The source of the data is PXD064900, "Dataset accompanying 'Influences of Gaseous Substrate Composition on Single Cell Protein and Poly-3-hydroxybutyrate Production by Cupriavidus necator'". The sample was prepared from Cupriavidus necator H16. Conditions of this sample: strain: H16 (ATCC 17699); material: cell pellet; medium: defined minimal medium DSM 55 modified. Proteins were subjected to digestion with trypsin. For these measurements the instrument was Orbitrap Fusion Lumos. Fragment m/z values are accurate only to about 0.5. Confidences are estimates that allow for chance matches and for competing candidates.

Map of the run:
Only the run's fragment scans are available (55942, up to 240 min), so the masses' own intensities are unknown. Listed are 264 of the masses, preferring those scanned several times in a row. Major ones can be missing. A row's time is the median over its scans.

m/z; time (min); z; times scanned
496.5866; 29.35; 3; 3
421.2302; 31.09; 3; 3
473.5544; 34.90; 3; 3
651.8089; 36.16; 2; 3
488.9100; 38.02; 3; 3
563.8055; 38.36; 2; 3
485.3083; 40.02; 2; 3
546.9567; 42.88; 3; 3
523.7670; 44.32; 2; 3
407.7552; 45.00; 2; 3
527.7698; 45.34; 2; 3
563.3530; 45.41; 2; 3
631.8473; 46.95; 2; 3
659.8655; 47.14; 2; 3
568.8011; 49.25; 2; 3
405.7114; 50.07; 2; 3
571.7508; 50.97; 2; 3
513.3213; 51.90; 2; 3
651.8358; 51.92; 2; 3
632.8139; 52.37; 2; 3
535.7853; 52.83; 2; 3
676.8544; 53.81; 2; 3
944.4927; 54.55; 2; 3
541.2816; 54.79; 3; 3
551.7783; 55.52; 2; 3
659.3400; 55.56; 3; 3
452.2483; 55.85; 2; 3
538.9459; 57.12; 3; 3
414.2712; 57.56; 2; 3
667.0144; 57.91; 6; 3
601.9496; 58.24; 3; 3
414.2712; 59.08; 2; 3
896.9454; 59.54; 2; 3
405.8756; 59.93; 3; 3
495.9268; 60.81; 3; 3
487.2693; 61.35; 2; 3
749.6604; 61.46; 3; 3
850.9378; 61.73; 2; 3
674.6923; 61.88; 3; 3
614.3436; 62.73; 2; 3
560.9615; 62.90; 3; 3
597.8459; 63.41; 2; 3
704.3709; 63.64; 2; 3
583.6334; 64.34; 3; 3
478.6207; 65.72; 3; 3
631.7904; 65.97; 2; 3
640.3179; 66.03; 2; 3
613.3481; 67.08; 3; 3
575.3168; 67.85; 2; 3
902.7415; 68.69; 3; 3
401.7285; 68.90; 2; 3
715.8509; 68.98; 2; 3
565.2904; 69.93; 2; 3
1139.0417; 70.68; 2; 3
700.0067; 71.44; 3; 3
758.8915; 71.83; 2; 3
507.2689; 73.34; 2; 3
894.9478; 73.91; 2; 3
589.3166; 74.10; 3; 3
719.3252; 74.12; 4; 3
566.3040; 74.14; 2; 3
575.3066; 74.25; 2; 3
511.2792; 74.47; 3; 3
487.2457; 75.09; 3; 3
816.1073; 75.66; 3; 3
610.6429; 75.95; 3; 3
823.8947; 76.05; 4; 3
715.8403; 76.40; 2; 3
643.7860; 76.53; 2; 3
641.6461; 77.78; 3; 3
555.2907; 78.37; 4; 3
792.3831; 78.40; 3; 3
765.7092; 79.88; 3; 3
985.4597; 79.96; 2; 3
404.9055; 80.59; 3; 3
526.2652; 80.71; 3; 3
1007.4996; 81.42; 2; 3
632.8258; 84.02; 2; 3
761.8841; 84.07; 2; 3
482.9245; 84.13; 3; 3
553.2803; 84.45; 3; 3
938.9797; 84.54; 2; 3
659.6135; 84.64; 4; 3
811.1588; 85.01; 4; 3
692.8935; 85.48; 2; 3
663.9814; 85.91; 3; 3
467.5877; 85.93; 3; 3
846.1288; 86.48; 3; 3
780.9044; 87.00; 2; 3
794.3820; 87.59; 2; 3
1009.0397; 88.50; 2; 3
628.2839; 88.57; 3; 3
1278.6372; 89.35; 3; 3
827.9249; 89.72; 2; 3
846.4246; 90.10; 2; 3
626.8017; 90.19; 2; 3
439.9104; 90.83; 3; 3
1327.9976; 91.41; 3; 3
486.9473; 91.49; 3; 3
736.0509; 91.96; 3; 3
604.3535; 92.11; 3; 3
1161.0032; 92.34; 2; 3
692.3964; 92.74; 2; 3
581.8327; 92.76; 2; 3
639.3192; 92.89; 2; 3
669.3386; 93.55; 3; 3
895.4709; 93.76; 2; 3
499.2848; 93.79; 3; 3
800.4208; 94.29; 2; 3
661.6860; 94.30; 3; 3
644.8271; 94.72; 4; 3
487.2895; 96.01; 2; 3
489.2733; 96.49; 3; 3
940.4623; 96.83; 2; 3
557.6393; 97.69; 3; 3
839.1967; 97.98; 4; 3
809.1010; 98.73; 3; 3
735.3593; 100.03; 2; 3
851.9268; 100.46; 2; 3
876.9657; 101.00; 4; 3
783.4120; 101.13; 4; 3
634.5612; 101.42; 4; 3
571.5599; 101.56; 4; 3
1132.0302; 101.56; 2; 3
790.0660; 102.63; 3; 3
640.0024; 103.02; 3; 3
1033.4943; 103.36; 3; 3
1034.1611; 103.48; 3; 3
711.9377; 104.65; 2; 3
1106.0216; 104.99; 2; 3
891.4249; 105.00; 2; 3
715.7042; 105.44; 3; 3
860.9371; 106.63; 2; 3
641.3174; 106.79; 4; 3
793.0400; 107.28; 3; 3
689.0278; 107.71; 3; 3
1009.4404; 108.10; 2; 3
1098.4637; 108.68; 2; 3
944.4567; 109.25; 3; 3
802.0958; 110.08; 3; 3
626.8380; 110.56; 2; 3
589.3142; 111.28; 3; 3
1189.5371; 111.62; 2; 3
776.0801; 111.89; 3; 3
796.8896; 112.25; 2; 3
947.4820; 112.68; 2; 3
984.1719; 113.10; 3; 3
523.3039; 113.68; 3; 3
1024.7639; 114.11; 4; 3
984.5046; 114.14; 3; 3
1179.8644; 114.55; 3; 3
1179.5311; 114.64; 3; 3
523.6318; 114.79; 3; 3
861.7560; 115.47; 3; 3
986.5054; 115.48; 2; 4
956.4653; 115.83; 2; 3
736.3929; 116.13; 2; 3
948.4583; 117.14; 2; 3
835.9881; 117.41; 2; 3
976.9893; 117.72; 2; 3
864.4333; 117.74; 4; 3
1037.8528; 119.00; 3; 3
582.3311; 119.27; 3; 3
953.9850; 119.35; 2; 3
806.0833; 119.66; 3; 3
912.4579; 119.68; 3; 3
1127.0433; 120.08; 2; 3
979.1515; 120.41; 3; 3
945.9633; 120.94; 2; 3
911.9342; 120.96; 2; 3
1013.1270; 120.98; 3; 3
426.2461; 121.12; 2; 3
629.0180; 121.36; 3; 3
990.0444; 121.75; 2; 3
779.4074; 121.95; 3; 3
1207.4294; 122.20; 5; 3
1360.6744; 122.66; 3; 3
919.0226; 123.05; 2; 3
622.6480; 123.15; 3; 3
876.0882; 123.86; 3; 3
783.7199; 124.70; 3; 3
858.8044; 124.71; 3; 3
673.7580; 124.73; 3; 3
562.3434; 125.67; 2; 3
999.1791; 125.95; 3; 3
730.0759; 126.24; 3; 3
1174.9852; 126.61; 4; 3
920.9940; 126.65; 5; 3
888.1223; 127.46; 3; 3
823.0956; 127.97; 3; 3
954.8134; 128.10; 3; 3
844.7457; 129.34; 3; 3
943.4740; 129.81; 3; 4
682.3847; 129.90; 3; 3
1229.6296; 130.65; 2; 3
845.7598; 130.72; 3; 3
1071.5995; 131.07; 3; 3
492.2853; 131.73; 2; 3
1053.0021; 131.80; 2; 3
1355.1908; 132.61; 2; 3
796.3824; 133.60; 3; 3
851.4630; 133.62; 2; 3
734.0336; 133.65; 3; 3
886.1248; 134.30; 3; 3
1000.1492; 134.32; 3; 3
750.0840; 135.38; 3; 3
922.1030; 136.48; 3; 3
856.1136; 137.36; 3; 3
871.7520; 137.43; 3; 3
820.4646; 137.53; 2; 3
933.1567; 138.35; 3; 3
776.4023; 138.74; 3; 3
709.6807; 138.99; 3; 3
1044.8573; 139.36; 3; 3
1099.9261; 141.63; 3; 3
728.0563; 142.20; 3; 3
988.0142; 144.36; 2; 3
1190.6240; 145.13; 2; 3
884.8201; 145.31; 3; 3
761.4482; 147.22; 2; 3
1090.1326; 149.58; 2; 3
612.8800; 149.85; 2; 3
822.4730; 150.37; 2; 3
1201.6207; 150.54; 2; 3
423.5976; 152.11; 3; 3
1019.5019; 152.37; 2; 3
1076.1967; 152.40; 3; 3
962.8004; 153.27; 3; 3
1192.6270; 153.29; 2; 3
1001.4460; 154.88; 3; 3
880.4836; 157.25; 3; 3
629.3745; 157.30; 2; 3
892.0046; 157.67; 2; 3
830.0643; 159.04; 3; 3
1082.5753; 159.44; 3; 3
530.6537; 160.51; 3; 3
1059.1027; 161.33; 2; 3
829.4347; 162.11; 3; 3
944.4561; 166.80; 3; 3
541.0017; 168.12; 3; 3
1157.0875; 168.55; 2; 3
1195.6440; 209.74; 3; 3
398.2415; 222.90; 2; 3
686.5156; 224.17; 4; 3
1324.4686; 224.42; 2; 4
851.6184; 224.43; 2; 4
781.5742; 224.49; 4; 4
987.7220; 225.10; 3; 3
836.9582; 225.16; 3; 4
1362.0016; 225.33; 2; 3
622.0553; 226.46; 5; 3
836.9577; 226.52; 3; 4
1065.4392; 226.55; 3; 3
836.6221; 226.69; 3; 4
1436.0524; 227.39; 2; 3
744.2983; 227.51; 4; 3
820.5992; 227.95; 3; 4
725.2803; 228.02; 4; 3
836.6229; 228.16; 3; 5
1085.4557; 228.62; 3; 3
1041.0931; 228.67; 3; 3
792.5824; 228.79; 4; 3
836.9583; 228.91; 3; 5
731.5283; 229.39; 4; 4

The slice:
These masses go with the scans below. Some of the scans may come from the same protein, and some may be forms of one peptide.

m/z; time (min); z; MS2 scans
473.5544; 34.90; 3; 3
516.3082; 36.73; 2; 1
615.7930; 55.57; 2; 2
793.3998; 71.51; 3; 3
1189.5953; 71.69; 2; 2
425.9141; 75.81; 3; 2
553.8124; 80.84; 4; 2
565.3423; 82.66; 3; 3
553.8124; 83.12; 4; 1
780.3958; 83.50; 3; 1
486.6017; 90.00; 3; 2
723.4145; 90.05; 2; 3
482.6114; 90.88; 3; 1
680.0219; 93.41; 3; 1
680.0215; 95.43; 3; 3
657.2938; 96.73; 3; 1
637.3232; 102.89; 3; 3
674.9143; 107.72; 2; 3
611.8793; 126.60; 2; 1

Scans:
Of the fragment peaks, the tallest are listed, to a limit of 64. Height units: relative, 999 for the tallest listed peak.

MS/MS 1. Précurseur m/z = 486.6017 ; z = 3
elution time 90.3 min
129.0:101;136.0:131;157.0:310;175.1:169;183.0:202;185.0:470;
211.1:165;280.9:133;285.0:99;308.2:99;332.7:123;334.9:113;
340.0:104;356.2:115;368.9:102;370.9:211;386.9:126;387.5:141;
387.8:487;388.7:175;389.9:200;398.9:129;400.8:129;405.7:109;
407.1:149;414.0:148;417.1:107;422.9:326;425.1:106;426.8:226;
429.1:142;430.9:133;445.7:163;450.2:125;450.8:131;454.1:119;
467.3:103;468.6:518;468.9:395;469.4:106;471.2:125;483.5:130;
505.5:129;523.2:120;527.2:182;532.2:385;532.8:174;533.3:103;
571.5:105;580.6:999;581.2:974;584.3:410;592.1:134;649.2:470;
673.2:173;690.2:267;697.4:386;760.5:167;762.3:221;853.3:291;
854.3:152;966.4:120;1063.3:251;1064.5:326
First choice: LALPPIYYSHQR
Posterior probability: 99%
Protein: Sulfate adenylyltransferase subunit 2 (cysD, Q0K7E9)
Fragment annotation: 175.1 -> y1, 527.2 -> y4, 690.2 -> y5, 853.3 -> y6, 966.4 -> y7, 483.5 -> y7++, 532.2 -> y8++, 580.6 -> y9++, 387.8 -> y9+++, 185.0 -> b2, 157.0 -> a2 or y1-H2O, 673.2 -> y5-NH3 or y11++, 136.0 -> Imm-Y, 854.3 -> y6 13C

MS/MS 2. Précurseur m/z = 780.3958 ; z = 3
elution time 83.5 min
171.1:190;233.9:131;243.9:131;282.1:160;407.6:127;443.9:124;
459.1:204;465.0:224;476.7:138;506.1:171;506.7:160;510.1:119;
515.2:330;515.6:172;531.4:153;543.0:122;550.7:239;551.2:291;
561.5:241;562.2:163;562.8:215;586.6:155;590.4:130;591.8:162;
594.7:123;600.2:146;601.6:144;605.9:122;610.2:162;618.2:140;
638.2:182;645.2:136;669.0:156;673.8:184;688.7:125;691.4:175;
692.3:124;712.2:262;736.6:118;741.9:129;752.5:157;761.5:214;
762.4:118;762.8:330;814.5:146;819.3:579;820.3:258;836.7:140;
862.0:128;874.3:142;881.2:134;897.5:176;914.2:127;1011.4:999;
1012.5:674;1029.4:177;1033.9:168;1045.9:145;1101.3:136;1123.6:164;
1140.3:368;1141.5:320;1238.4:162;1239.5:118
First choice: SHDHLSAAPLAVEPTTGETHLR
Posterior probability: 99%
Protein: Large ribosomal subunit protein bL32 (rpmF, Q0K8L7)
Fragment annotation: 712.2 -> y6, 1011.4 -> y9, 1140.3 -> y10, 819.3 -> b8, 1029.4 -> b10, 515.2 -> b10++, 551.2 -> b11++, 600.2 -> b12++, 814.5 -> b16++, 638.2 -> y5-NH3, 459.1 -> b4-H2O or b9++, 506.1 -> y9++ or b10-H2O++, 820.3 -> b8 13C, 1012.5 -> y9 13C, 1141.5 -> y10 13C

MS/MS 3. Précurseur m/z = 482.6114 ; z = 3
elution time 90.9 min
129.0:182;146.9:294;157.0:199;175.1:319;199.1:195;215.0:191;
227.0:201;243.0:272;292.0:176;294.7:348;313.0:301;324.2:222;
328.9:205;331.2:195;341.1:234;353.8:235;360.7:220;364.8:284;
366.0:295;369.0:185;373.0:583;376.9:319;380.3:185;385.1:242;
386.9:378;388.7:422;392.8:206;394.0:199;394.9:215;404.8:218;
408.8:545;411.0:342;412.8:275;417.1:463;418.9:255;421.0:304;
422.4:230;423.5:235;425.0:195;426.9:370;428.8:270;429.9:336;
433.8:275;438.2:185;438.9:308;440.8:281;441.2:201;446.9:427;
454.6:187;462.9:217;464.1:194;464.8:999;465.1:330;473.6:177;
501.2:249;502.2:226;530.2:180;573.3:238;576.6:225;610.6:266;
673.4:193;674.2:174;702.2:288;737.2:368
First choice: SSNKLLTEAEILK
Posterior probability: 99%
Protein: RNA polymerase-binding transcription factor DksA (dksA1, Q0KF75)
Fragment annotation: 146.9 -> y1, 502.2 -> y4, 573.3 -> y5, 702.2 -> y6, 175.1 -> b2, 417.1 -> b4, 530.2 -> b5, 129.0 -> y1-H2O, 243.0 -> y2-NH3, 373.0 -> y3 or b7++

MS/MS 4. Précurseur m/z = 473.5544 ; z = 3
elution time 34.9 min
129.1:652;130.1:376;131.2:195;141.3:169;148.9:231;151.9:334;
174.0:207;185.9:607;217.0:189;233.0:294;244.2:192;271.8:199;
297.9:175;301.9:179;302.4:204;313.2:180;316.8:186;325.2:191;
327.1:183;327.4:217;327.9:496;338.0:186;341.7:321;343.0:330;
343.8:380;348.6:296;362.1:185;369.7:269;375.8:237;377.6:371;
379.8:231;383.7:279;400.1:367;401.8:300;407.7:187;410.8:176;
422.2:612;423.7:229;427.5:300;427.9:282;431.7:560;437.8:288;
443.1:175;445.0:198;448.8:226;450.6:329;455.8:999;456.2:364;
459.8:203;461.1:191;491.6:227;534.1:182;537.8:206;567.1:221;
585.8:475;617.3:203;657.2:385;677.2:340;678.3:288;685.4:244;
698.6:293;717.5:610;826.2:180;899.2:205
First choice: GQAAEHM(ox)FGTTPR
Posterior probability: 90%
Protein: Phosphoenolpyruvate carboxykinase [GTP] (pepck, Q0K5F4)
Fragment annotation: 617.3 -> y11++, 185.9 -> b2, 327.9 -> b4, 445.0 -> b8++

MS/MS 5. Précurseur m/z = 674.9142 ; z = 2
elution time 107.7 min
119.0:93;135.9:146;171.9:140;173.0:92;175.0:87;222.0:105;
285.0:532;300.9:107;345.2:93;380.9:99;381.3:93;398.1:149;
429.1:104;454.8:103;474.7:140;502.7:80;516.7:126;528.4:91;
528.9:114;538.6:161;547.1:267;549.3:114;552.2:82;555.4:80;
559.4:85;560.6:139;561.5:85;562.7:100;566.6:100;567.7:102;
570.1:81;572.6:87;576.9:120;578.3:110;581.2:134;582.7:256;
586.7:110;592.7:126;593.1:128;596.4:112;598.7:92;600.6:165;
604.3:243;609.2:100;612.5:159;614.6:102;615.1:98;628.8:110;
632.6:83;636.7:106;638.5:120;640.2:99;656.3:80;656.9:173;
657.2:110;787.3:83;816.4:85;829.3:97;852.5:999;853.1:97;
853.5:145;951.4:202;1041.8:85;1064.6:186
First choice: NGLLVPVTPITPK
Posterior probability: 99%
Protein: Sulfate adenylyltransferase subunit 2 (cysD, Q0K7E9)
Fragment annotation: 345.2 -> y3, 555.4 -> y5, 656.3 -> y6, 852.5 -> y8, 951.4 -> y9, 1064.6 -> y10, 171.9 -> b2, 285.0 -> b3, 398.1 -> b4

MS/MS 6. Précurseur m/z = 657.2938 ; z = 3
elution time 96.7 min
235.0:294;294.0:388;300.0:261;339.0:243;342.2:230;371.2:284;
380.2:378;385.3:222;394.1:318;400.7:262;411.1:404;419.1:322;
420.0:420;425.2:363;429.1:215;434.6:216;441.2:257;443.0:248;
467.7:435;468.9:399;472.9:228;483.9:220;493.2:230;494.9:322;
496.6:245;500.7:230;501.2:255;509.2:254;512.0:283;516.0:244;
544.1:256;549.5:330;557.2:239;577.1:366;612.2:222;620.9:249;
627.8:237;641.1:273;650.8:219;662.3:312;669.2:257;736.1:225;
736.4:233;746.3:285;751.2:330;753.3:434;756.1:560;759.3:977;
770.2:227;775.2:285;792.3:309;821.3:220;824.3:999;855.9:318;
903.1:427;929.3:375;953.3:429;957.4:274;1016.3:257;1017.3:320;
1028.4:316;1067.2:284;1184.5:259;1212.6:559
First choice: M(ox)SDKDYM(ox)NEAQLAFFK
Posterior probability: 99%
Protein: RNA polymerase-binding transcription factor DksA (dksA1, Q0KF75)
Fragment annotation: 294.0 -> y2, 441.2 -> y3, 512.0 -> y4, 753.3 -> y6, 824.3 -> y7, 953.3 -> y8, 235.0 -> b2, 756.1 -> b6, 903.1 -> b7, 1017.3 -> b8, 509.2 -> b8++, 736.4 -> y6-NH3

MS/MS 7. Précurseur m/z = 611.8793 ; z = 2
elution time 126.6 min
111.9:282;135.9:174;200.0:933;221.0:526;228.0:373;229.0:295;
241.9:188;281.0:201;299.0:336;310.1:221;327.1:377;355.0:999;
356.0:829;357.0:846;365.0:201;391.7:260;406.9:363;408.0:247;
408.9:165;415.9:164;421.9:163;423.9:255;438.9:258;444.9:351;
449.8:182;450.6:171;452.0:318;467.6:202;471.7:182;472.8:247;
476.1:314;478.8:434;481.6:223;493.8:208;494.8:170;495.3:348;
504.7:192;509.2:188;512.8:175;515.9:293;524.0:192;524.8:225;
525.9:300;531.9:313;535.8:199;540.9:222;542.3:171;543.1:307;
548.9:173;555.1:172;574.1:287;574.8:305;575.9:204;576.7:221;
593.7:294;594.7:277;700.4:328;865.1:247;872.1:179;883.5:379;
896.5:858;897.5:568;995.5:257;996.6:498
First choice: NIVPVLIEGLR
Posterior probability: 30%
Protein: Glutamine--fructose-6-phosphate aminotransferase [isomerizing] (glmS, Q0KF06), if the peptide is right
Fragment annotation: 700.4 -> y6, 896.5 -> y8, 995.5 -> y9, 555.1 -> y10++, 228.0 -> b2, 327.1 -> b3, 310.1 -> b3-NH3, 200.0 -> a2, 299.0 -> a3, 897.5 -> y8 13C

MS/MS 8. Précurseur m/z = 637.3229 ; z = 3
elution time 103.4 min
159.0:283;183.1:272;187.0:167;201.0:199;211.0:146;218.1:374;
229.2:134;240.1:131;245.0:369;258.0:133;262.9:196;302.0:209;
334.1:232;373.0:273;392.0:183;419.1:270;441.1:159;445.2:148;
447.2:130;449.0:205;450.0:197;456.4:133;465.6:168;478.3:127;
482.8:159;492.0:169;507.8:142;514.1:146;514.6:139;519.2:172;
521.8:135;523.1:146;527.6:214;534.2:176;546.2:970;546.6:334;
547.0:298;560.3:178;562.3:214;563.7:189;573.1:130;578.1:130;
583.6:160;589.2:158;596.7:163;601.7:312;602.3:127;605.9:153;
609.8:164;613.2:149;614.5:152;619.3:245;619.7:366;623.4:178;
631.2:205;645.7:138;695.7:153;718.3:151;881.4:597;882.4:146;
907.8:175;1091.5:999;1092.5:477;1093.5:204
First choice: AGEDFEGIPIYASVKDAK
Posterior probability: 99%
Protein: Succinate--CoA ligase [ADP-forming] subunit alpha (sucD, Q0KE74)
Fragment annotation: 218.1 -> y2, 560.3 -> y5, 718.3 -> y7, 881.4 -> y8, 1091.5 -> y10, 546.2 -> y10++, 695.7 -> y13++, 258.0 -> b3, 373.0 -> b4, 596.7 -> b11++, 201.0 -> y2-NH3, 240.1 -> b3-H2O, 1092.5 -> y10 13C

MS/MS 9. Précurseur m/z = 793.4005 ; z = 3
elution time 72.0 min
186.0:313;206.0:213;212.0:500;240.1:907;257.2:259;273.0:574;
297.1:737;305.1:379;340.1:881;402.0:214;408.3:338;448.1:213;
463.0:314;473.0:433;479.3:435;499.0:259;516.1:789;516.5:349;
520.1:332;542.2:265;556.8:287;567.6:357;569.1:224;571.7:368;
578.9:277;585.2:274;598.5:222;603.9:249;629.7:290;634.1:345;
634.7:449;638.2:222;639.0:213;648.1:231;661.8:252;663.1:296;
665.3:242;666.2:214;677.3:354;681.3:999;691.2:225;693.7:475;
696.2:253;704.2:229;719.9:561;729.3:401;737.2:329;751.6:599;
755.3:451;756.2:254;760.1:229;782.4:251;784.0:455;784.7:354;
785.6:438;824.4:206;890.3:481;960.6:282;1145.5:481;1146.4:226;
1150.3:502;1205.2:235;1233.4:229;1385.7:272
First choice: GGAAQPAQPAQPAPAAPAAPAAPGGQAS
Posterior probability: 90%
Protein: 4Fe-4S dicluster domain-containing protein (fdhB1, Q0K7K9)
Fragment annotation: 305.1 -> y3, 516.1 -> y6, 755.3 -> y9, 186.0 -> b3, 257.2 -> b4, 681.3 -> b8, 1145.5 -> b13, 756.2 -> y9 13C, 1146.4 -> b13 13C

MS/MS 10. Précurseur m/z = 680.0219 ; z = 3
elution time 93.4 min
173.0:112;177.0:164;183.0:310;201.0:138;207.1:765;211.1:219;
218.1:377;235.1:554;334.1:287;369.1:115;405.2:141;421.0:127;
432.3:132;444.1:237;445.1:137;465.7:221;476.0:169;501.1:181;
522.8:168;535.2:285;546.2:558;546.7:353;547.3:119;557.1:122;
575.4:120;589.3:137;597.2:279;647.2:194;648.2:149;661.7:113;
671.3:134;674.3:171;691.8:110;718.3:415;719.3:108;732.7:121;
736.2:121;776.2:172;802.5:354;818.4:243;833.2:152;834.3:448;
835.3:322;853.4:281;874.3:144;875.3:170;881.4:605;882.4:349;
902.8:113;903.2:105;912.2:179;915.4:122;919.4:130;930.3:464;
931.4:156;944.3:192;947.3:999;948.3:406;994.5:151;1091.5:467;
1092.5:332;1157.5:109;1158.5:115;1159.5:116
Against scan 8, this peptide measures about 128.10 Da heavier. The peaks in common include that scan's y2, y7, y8, y10 and y10++. Shifted by that mass: that scan's b4 to 501.1 (b5 here).
First choice: KAGEDFEGIPIYASVKDAK
Posterior probability: 99%
Protein: Succinate--CoA ligase [ADP-forming] subunit alpha (sucD, Q0KE74)
Fragment annotation: 218.1 -> y2, 647.2 -> y6, 718.3 -> y7, 881.4 -> y8, 994.5 -> y9, 1091.5 -> y10, 546.2 -> y10++, 501.1 -> b5, 834.3 -> b8, 947.3 -> b9, 522.8 -> b10++, 1157.5 -> b11, 853.4 -> b16++, 201.0 -> y2-NH3, 444.1 -> y4-NH3, 183.0 -> b2-NH3, 369.1 -> b4-NH3, 719.3 -> y7 13C, 882.4 -> y8 13C, 948.3 -> b9 13C, 1092.5 -> y10 13C

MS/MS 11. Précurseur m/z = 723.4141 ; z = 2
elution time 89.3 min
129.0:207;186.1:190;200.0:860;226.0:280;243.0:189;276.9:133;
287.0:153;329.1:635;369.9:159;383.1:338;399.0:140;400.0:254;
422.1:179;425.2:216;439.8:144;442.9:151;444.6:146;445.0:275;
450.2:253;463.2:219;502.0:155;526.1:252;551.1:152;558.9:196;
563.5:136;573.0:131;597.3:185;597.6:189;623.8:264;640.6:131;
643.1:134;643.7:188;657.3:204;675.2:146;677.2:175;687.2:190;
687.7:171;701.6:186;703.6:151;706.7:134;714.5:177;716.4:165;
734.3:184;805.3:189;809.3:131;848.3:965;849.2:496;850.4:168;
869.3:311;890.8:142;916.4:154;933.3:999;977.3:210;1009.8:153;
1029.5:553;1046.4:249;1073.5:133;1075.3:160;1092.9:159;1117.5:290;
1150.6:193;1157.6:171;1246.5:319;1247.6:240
First choice: SSNKLLTEAEILK
Posterior probability: 90%
Protein: RNA polymerase-binding transcription factor DksA (dksA1, Q0KF75)
Fragment annotation: 916.4 -> y8, 1029.5 -> y9, 1157.6 -> y10, 1073.5 -> b10, 129.0 -> y1-H2O, 714.5 -> parent-H2O++

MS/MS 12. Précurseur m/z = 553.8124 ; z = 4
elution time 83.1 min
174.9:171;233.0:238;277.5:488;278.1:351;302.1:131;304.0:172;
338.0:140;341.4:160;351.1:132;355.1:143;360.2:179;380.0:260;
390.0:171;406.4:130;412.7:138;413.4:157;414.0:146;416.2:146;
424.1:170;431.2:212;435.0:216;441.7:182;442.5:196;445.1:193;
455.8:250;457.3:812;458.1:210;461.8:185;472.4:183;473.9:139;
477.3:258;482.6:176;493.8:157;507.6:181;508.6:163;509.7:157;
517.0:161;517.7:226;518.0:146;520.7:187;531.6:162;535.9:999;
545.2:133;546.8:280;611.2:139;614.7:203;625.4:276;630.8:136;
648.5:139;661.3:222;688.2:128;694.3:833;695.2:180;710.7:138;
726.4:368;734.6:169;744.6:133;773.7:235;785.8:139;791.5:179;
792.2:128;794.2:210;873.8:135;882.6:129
First choice: ENM(ox)KKPVVGFIAGVTAPPGKR
Posterior probability: 99%
Protein: Succinate--CoA ligase [ADP-forming] subunit alpha (sucD, Q0KE74)
Fragment annotation: 174.9 -> y1, 360.2 -> y3, 457.3 -> y4, 277.5 -> y5++, 625.4 -> y6, 726.4 -> y7, 882.6 -> y9, 477.3 -> y10++, 694.3 -> b13++, 458.1 -> y4 13C

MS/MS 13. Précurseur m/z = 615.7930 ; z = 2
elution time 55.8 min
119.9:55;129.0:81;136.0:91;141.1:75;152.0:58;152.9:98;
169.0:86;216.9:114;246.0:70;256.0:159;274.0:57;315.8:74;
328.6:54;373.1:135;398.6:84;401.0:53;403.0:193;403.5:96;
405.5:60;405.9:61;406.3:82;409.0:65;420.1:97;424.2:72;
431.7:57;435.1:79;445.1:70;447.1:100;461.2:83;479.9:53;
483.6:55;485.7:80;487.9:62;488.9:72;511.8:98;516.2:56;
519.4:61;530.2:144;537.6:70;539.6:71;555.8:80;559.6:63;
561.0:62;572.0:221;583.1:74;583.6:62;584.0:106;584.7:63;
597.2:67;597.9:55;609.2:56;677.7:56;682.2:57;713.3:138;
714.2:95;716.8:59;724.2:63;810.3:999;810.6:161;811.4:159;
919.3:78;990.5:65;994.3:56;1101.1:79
First choice: DASM(ox)PGPADVVR
Posterior probability: 90%
Protein: Exodeoxyribonuclease III (xth, Q0KBW7)
Fragment annotation: 373.1 -> y3, 328.6 -> y6++, 713.3 -> y7, 810.3 -> y8, 405.9 -> y8++, 169.0 -> b2-H2O, 403.0 -> b4-H2O, 246.0 -> a3, 256.0 -> b3-H2O or y2-H2O

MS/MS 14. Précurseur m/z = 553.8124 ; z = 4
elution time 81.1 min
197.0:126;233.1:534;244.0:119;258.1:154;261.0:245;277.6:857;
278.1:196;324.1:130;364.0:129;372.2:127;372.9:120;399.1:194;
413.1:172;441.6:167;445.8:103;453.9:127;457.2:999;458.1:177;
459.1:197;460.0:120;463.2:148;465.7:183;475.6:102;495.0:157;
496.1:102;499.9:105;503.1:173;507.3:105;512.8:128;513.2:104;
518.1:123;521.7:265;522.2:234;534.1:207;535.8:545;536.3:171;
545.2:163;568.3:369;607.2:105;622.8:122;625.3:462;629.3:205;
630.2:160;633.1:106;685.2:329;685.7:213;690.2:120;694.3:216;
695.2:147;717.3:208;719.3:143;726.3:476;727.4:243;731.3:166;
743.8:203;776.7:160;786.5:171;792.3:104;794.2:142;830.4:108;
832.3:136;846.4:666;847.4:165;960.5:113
The same precursor as scan 12, but 2 min earlier. The peaks in common include scan 12's b13++, y4, y5++, y6 and y7.
First choice: ENM(ox)KKPVVGFIAGVTAPPGKR
Posterior probability: 99%
Protein: Succinate--CoA ligase [ADP-forming] subunit alpha (sucD, Q0KE74)
Fragment annotation: 457.2 -> y4, 277.6 -> y5++, 625.3 -> y6, 726.3 -> y7, 534.1 -> y11++, 685.2 -> y14++, 244.0 -> b2, 324.1 -> b5++, 694.3 -> b13++, 743.8 -> b14++, 536.3 -> y5-H2O, 629.3 -> b5-H2O, 607.2 -> y12++ or y6-H2O, 458.1 -> y4 13C, 727.4 -> y7 13C

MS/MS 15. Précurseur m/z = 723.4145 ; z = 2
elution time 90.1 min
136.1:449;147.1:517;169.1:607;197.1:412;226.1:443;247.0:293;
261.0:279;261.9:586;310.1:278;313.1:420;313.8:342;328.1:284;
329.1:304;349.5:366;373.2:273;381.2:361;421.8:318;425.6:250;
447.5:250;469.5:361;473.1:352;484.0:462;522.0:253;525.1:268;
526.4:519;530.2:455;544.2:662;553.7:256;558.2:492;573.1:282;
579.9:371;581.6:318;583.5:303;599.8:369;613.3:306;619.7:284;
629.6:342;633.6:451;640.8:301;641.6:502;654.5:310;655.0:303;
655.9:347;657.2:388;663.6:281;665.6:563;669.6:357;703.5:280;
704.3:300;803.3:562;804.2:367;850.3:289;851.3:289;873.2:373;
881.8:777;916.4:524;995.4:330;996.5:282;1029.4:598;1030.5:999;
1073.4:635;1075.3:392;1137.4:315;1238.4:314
Same precursor as scan 11. Shared peaks include scan 11's b10, y8 and y9.
First choice: SSNKLLTEAEILK
Posterior probability: 99%
Protein: RNA polymerase-binding transcription factor DksA (dksA1, Q0KF75)
Fragment annotation: 373.2 -> y3, 573.1 -> y5, 803.3 -> y7, 916.4 -> y8, 1029.4 -> y9, 530.2 -> b5, 873.2 -> b8, 1073.4 -> b10, 261.0 -> a3, 147.1 -> y1 or a2, 804.2 -> y7 13C

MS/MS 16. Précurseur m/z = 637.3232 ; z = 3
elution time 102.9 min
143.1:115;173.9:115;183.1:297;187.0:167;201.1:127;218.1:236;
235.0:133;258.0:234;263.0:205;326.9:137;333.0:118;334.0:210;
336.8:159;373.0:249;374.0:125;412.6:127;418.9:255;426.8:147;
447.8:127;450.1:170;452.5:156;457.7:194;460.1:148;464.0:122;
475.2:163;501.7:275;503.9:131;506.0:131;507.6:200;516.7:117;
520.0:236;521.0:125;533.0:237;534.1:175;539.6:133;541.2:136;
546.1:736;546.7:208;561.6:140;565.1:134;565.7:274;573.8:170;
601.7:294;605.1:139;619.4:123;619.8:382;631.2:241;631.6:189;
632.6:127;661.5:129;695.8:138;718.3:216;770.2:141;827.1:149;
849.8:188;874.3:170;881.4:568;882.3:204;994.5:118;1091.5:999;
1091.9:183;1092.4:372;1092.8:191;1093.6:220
Same precursor as scan 8. Recurring here: scan 8's b3, b4, y2, y7, y8, y10, y10++ and y13++.
First choice: AGEDFEGIPIYASVKDAK
Posterior probability: 99%
Protein: Succinate--CoA ligase [ADP-forming] subunit alpha (sucD, Q0KE74)
Fragment annotation: 218.1 -> y2, 333.0 -> y3, 718.3 -> y7, 881.4 -> y8, 994.5 -> y9, 1091.5 -> y10, 546.1 -> y10++, 695.8 -> y13++, 827.1 -> y15++, 258.0 -> b3, 373.0 -> b4

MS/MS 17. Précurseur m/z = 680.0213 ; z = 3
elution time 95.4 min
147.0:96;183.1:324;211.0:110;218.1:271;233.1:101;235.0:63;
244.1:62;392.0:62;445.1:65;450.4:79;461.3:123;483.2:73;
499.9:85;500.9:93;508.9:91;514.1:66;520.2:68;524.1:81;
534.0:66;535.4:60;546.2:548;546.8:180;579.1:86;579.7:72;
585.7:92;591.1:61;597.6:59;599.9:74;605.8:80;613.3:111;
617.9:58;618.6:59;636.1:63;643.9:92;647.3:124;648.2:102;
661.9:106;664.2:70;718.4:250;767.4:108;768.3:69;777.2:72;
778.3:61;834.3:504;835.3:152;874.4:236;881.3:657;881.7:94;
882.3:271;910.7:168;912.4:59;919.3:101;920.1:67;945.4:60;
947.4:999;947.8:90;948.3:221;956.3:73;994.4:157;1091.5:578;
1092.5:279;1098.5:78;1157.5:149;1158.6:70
Same precursor as scan 10, but 2 min later. Shared peaks include scan 10's b11, y2, y6, y7, y8, y9, y10 and y10++.
First choice: KAGEDFEGIPIYASVKDAK
Posterior probability: 99%
Protein: Succinate--CoA ligase [ADP-forming] subunit alpha (sucD, Q0KE74)
Fragment annotation: 147.0 -> y1, 218.1 -> y2, 461.3 -> y4, 647.3 -> y6, 718.4 -> y7, 881.3 -> y8, 994.4 -> y9, 1091.5 -> y10, 546.2 -> y10++, 777.2 -> b7, 834.3 -> b8, 947.4 -> b9, 1157.5 -> b11, 579.1 -> b11++, 183.1 -> b2-NH3, 483.2 -> b5-H2O, 910.7 -> b17++ or y17-H2O++, 835.3 -> b8 13C, 1092.5 -> y10 13C, 1158.6 -> b11 13C

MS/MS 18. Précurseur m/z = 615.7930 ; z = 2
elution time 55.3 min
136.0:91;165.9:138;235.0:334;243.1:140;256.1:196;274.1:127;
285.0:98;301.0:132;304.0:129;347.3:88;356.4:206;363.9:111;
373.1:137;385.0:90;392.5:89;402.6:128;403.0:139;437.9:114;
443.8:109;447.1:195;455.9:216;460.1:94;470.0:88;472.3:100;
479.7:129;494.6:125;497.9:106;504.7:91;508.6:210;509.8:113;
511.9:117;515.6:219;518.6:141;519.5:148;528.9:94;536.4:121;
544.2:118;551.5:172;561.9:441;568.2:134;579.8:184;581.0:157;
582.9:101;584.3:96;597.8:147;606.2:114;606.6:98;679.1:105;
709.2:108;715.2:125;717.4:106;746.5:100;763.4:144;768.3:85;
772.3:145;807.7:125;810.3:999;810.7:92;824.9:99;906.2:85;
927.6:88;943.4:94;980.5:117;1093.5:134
First choice: DASM(ox)PGPADVVR
Posterior probability: 90%
Protein: Exodeoxyribonuclease III (xth, Q0KBW7)
Fragment annotation: 373.1 -> y3, 810.3 -> y8, 403.0 -> b4-H2O, 256.1 -> b3-H2O or y2-H2O, 274.1 -> y2 or b3, 606.6 -> parent-H2O++

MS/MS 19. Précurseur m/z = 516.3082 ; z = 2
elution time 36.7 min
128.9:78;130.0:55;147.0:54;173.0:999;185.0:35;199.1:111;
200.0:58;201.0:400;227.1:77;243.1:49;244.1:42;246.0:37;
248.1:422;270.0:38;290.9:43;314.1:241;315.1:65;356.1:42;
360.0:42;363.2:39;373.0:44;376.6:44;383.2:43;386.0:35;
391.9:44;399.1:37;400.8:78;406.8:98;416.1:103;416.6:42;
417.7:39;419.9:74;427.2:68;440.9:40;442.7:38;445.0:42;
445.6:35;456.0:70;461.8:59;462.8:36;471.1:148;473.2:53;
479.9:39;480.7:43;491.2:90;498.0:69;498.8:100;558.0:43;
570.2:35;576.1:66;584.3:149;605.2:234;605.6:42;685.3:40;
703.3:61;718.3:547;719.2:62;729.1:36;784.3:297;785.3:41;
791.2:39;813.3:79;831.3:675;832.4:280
First choice: SILINKDTK
Posterior probability: 99%
Protein: Succinate--CoA ligase [ADP-forming] subunit alpha (sucD, Q0KE74)
Fragment annotation: 147.0 -> y1, 248.1 -> y2, 363.2 -> y3, 491.2 -> y4, 605.2 -> y5, 718.3 -> y6, 831.3 -> y7, 416.1 -> y7++, 201.0 -> b2, 314.1 -> b3, 427.2 -> b4, 784.3 -> b7, 128.9 -> y1-H2O, 473.2 -> y4-H2O, 813.3 -> y7-H2O, 173.0 -> a2, 719.2 -> y6 13C, 785.3 -> b7 13C, 832.4 -> y7 13C

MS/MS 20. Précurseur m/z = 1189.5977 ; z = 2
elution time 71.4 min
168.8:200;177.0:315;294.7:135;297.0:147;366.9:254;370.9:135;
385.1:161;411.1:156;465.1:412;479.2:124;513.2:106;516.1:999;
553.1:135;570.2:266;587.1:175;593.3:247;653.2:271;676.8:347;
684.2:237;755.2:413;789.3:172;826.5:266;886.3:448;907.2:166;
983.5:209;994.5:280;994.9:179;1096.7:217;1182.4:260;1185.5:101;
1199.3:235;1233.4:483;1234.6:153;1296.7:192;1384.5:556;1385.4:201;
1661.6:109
First choice: GGAAQPAQPAQPAPAAPAAPAAPGGQAS
Posterior probability: 90%
Protein: 4Fe-4S dicluster domain-containing protein (fdhB1, Q0K7K9)
Fragment annotation: 177.0 -> y2, 516.1 -> y6, 587.1 -> y7, 755.2 -> y9, 826.5 -> y10, 994.5 -> y12, 1233.4 -> y15, 385.1 -> b5, 553.1 -> b7, 1384.5 -> b16, 570.2 -> y7-NH3, 366.9 -> b5-H2O, 465.1 -> b6-NH3, 1296.7 -> b15-NH3, 653.2 -> a8, 1385.4 -> b16 13C

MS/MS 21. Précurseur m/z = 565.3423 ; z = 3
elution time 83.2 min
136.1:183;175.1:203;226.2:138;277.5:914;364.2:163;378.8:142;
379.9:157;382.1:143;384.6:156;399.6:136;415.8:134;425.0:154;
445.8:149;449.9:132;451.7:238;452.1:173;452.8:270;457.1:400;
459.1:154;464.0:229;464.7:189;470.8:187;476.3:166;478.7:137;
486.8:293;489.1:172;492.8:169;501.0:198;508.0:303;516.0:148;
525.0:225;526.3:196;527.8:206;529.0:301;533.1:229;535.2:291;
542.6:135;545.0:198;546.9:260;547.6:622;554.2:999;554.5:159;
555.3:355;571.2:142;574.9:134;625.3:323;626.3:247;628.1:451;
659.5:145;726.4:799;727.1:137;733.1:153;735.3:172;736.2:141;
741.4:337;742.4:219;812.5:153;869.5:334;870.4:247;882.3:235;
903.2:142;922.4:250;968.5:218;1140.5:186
Relative to scan 12, this peptide measures about 518.22 Da lighter. The peaks in common include that scan's y1, y4, y5++, y6, y7 and y9.
First choice: KPVVGFIAGVTAPPGKR
Posterior probability: 99%
Protein: Succinate--CoA ligase [ADP-forming] subunit alpha (sucD, Q0KE74)
Fragment annotation: 175.1 -> y1, 457.1 -> y4, 554.2 -> y5, 277.5 -> y5++, 625.3 -> y6, 726.4 -> y7, 882.3 -> y9, 226.2 -> b2, 628.1 -> b6, 741.4 -> b7, 812.5 -> b8, 869.5 -> b9, 968.5 -> b10, 535.2 -> b11++, 1140.5 -> b12, 526.3 -> b11-H2O++

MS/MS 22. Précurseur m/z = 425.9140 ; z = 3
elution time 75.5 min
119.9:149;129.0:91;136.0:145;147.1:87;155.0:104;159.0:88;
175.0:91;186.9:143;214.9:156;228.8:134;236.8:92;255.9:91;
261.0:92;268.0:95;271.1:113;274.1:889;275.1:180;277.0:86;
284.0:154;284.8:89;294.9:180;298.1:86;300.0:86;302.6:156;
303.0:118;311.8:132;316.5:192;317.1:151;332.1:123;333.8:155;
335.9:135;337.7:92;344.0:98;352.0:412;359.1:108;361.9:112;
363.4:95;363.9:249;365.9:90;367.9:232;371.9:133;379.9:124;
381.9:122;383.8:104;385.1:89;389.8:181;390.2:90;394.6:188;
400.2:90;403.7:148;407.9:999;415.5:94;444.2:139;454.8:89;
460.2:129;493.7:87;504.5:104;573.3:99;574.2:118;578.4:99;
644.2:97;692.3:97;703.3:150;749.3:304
First choice: HRLPQALADVR
Posterior probability: 99%
Protein: Phosphoenolpyruvate carboxykinase [GTP] (pepck, Q0K5F4)
Fragment annotation: 175.0 -> y1, 274.1 -> y2, 460.2 -> y4, 573.3 -> y5, 644.2 -> y6, 504.5 -> b4, 703.3 -> b6, 352.0 -> b6++, 444.2 -> b8++

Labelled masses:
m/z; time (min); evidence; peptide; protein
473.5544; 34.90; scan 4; GQAAEHM(ox)FGTTPR; pepck
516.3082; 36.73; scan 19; SILINKDTK; sucD
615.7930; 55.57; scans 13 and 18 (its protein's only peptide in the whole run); DASM(ox)PGPADVVR; xth (rests on one peptide)
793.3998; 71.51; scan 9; GGAAQPAQPAQPAPAAPAAPAAPGGQAS; fdhB1
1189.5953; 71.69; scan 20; GGAAQPAQPAQPAPAAPAAPAAPGGQAS; fdhB1
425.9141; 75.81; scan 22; HRLPQALADVR; pepck
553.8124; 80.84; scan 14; ENM(ox)KKPVVGFIAGVTAPPGKR; sucD
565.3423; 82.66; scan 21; KPVVGFIAGVTAPPGKR; sucD
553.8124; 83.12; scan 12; ENM(ox)KKPVVGFIAGVTAPPGKR; sucD
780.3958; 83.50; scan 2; SHDHLSAAPLAVEPTTGETHLR; rpmF
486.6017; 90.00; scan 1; LALPPIYYSHQR; cysD
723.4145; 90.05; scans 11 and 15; SSNKLLTEAEILK; dksA1
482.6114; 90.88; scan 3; SSNKLLTEAEILK; dksA1
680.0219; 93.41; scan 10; KAGEDFEGIPIYASVKDAK; sucD
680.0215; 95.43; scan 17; KAGEDFEGIPIYASVKDAK; sucD
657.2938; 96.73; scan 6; M(ox)SDKDYM(ox)NEAQLAFFK; dksA1
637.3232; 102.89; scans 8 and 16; AGEDFEGIPIYASVKDAK; sucD
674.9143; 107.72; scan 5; NGLLVPVTPITPK; cysD
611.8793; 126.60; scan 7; NIVPVLIEGLR (only a guess); glmS, if the peptide is right

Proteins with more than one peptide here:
- Scans 1 and 5: 2 peptides of Sulfate adenylyltransferase subunit 2 (cysD, Q0K7E9). These scans cover residues 222-233 and 239-251 of its 321 residues.
- Scans 3, 6, 11 and 15: 2 peptides of RNA polymerase-binding transcription factor DksA (dksA1, Q0KF75). These scans cover residues 91-119 of its 228 residues.
- Scans 4 and 22: 2 peptides of Phosphoenolpyruvate carboxykinase [GTP] (pepck, Q0K5F4). These scans cover residues 544-556 and 599-609 of its 618 residues.
- Scans 8, 10, 12, 14, 16, 17, 19 and 21: 5 peptides of Succinate--CoA ligase [ADP-forming] subunit alpha (sucD, Q0KE74). These scans cover residues 2-10, 46-64 and 229-249 of its 293 residues.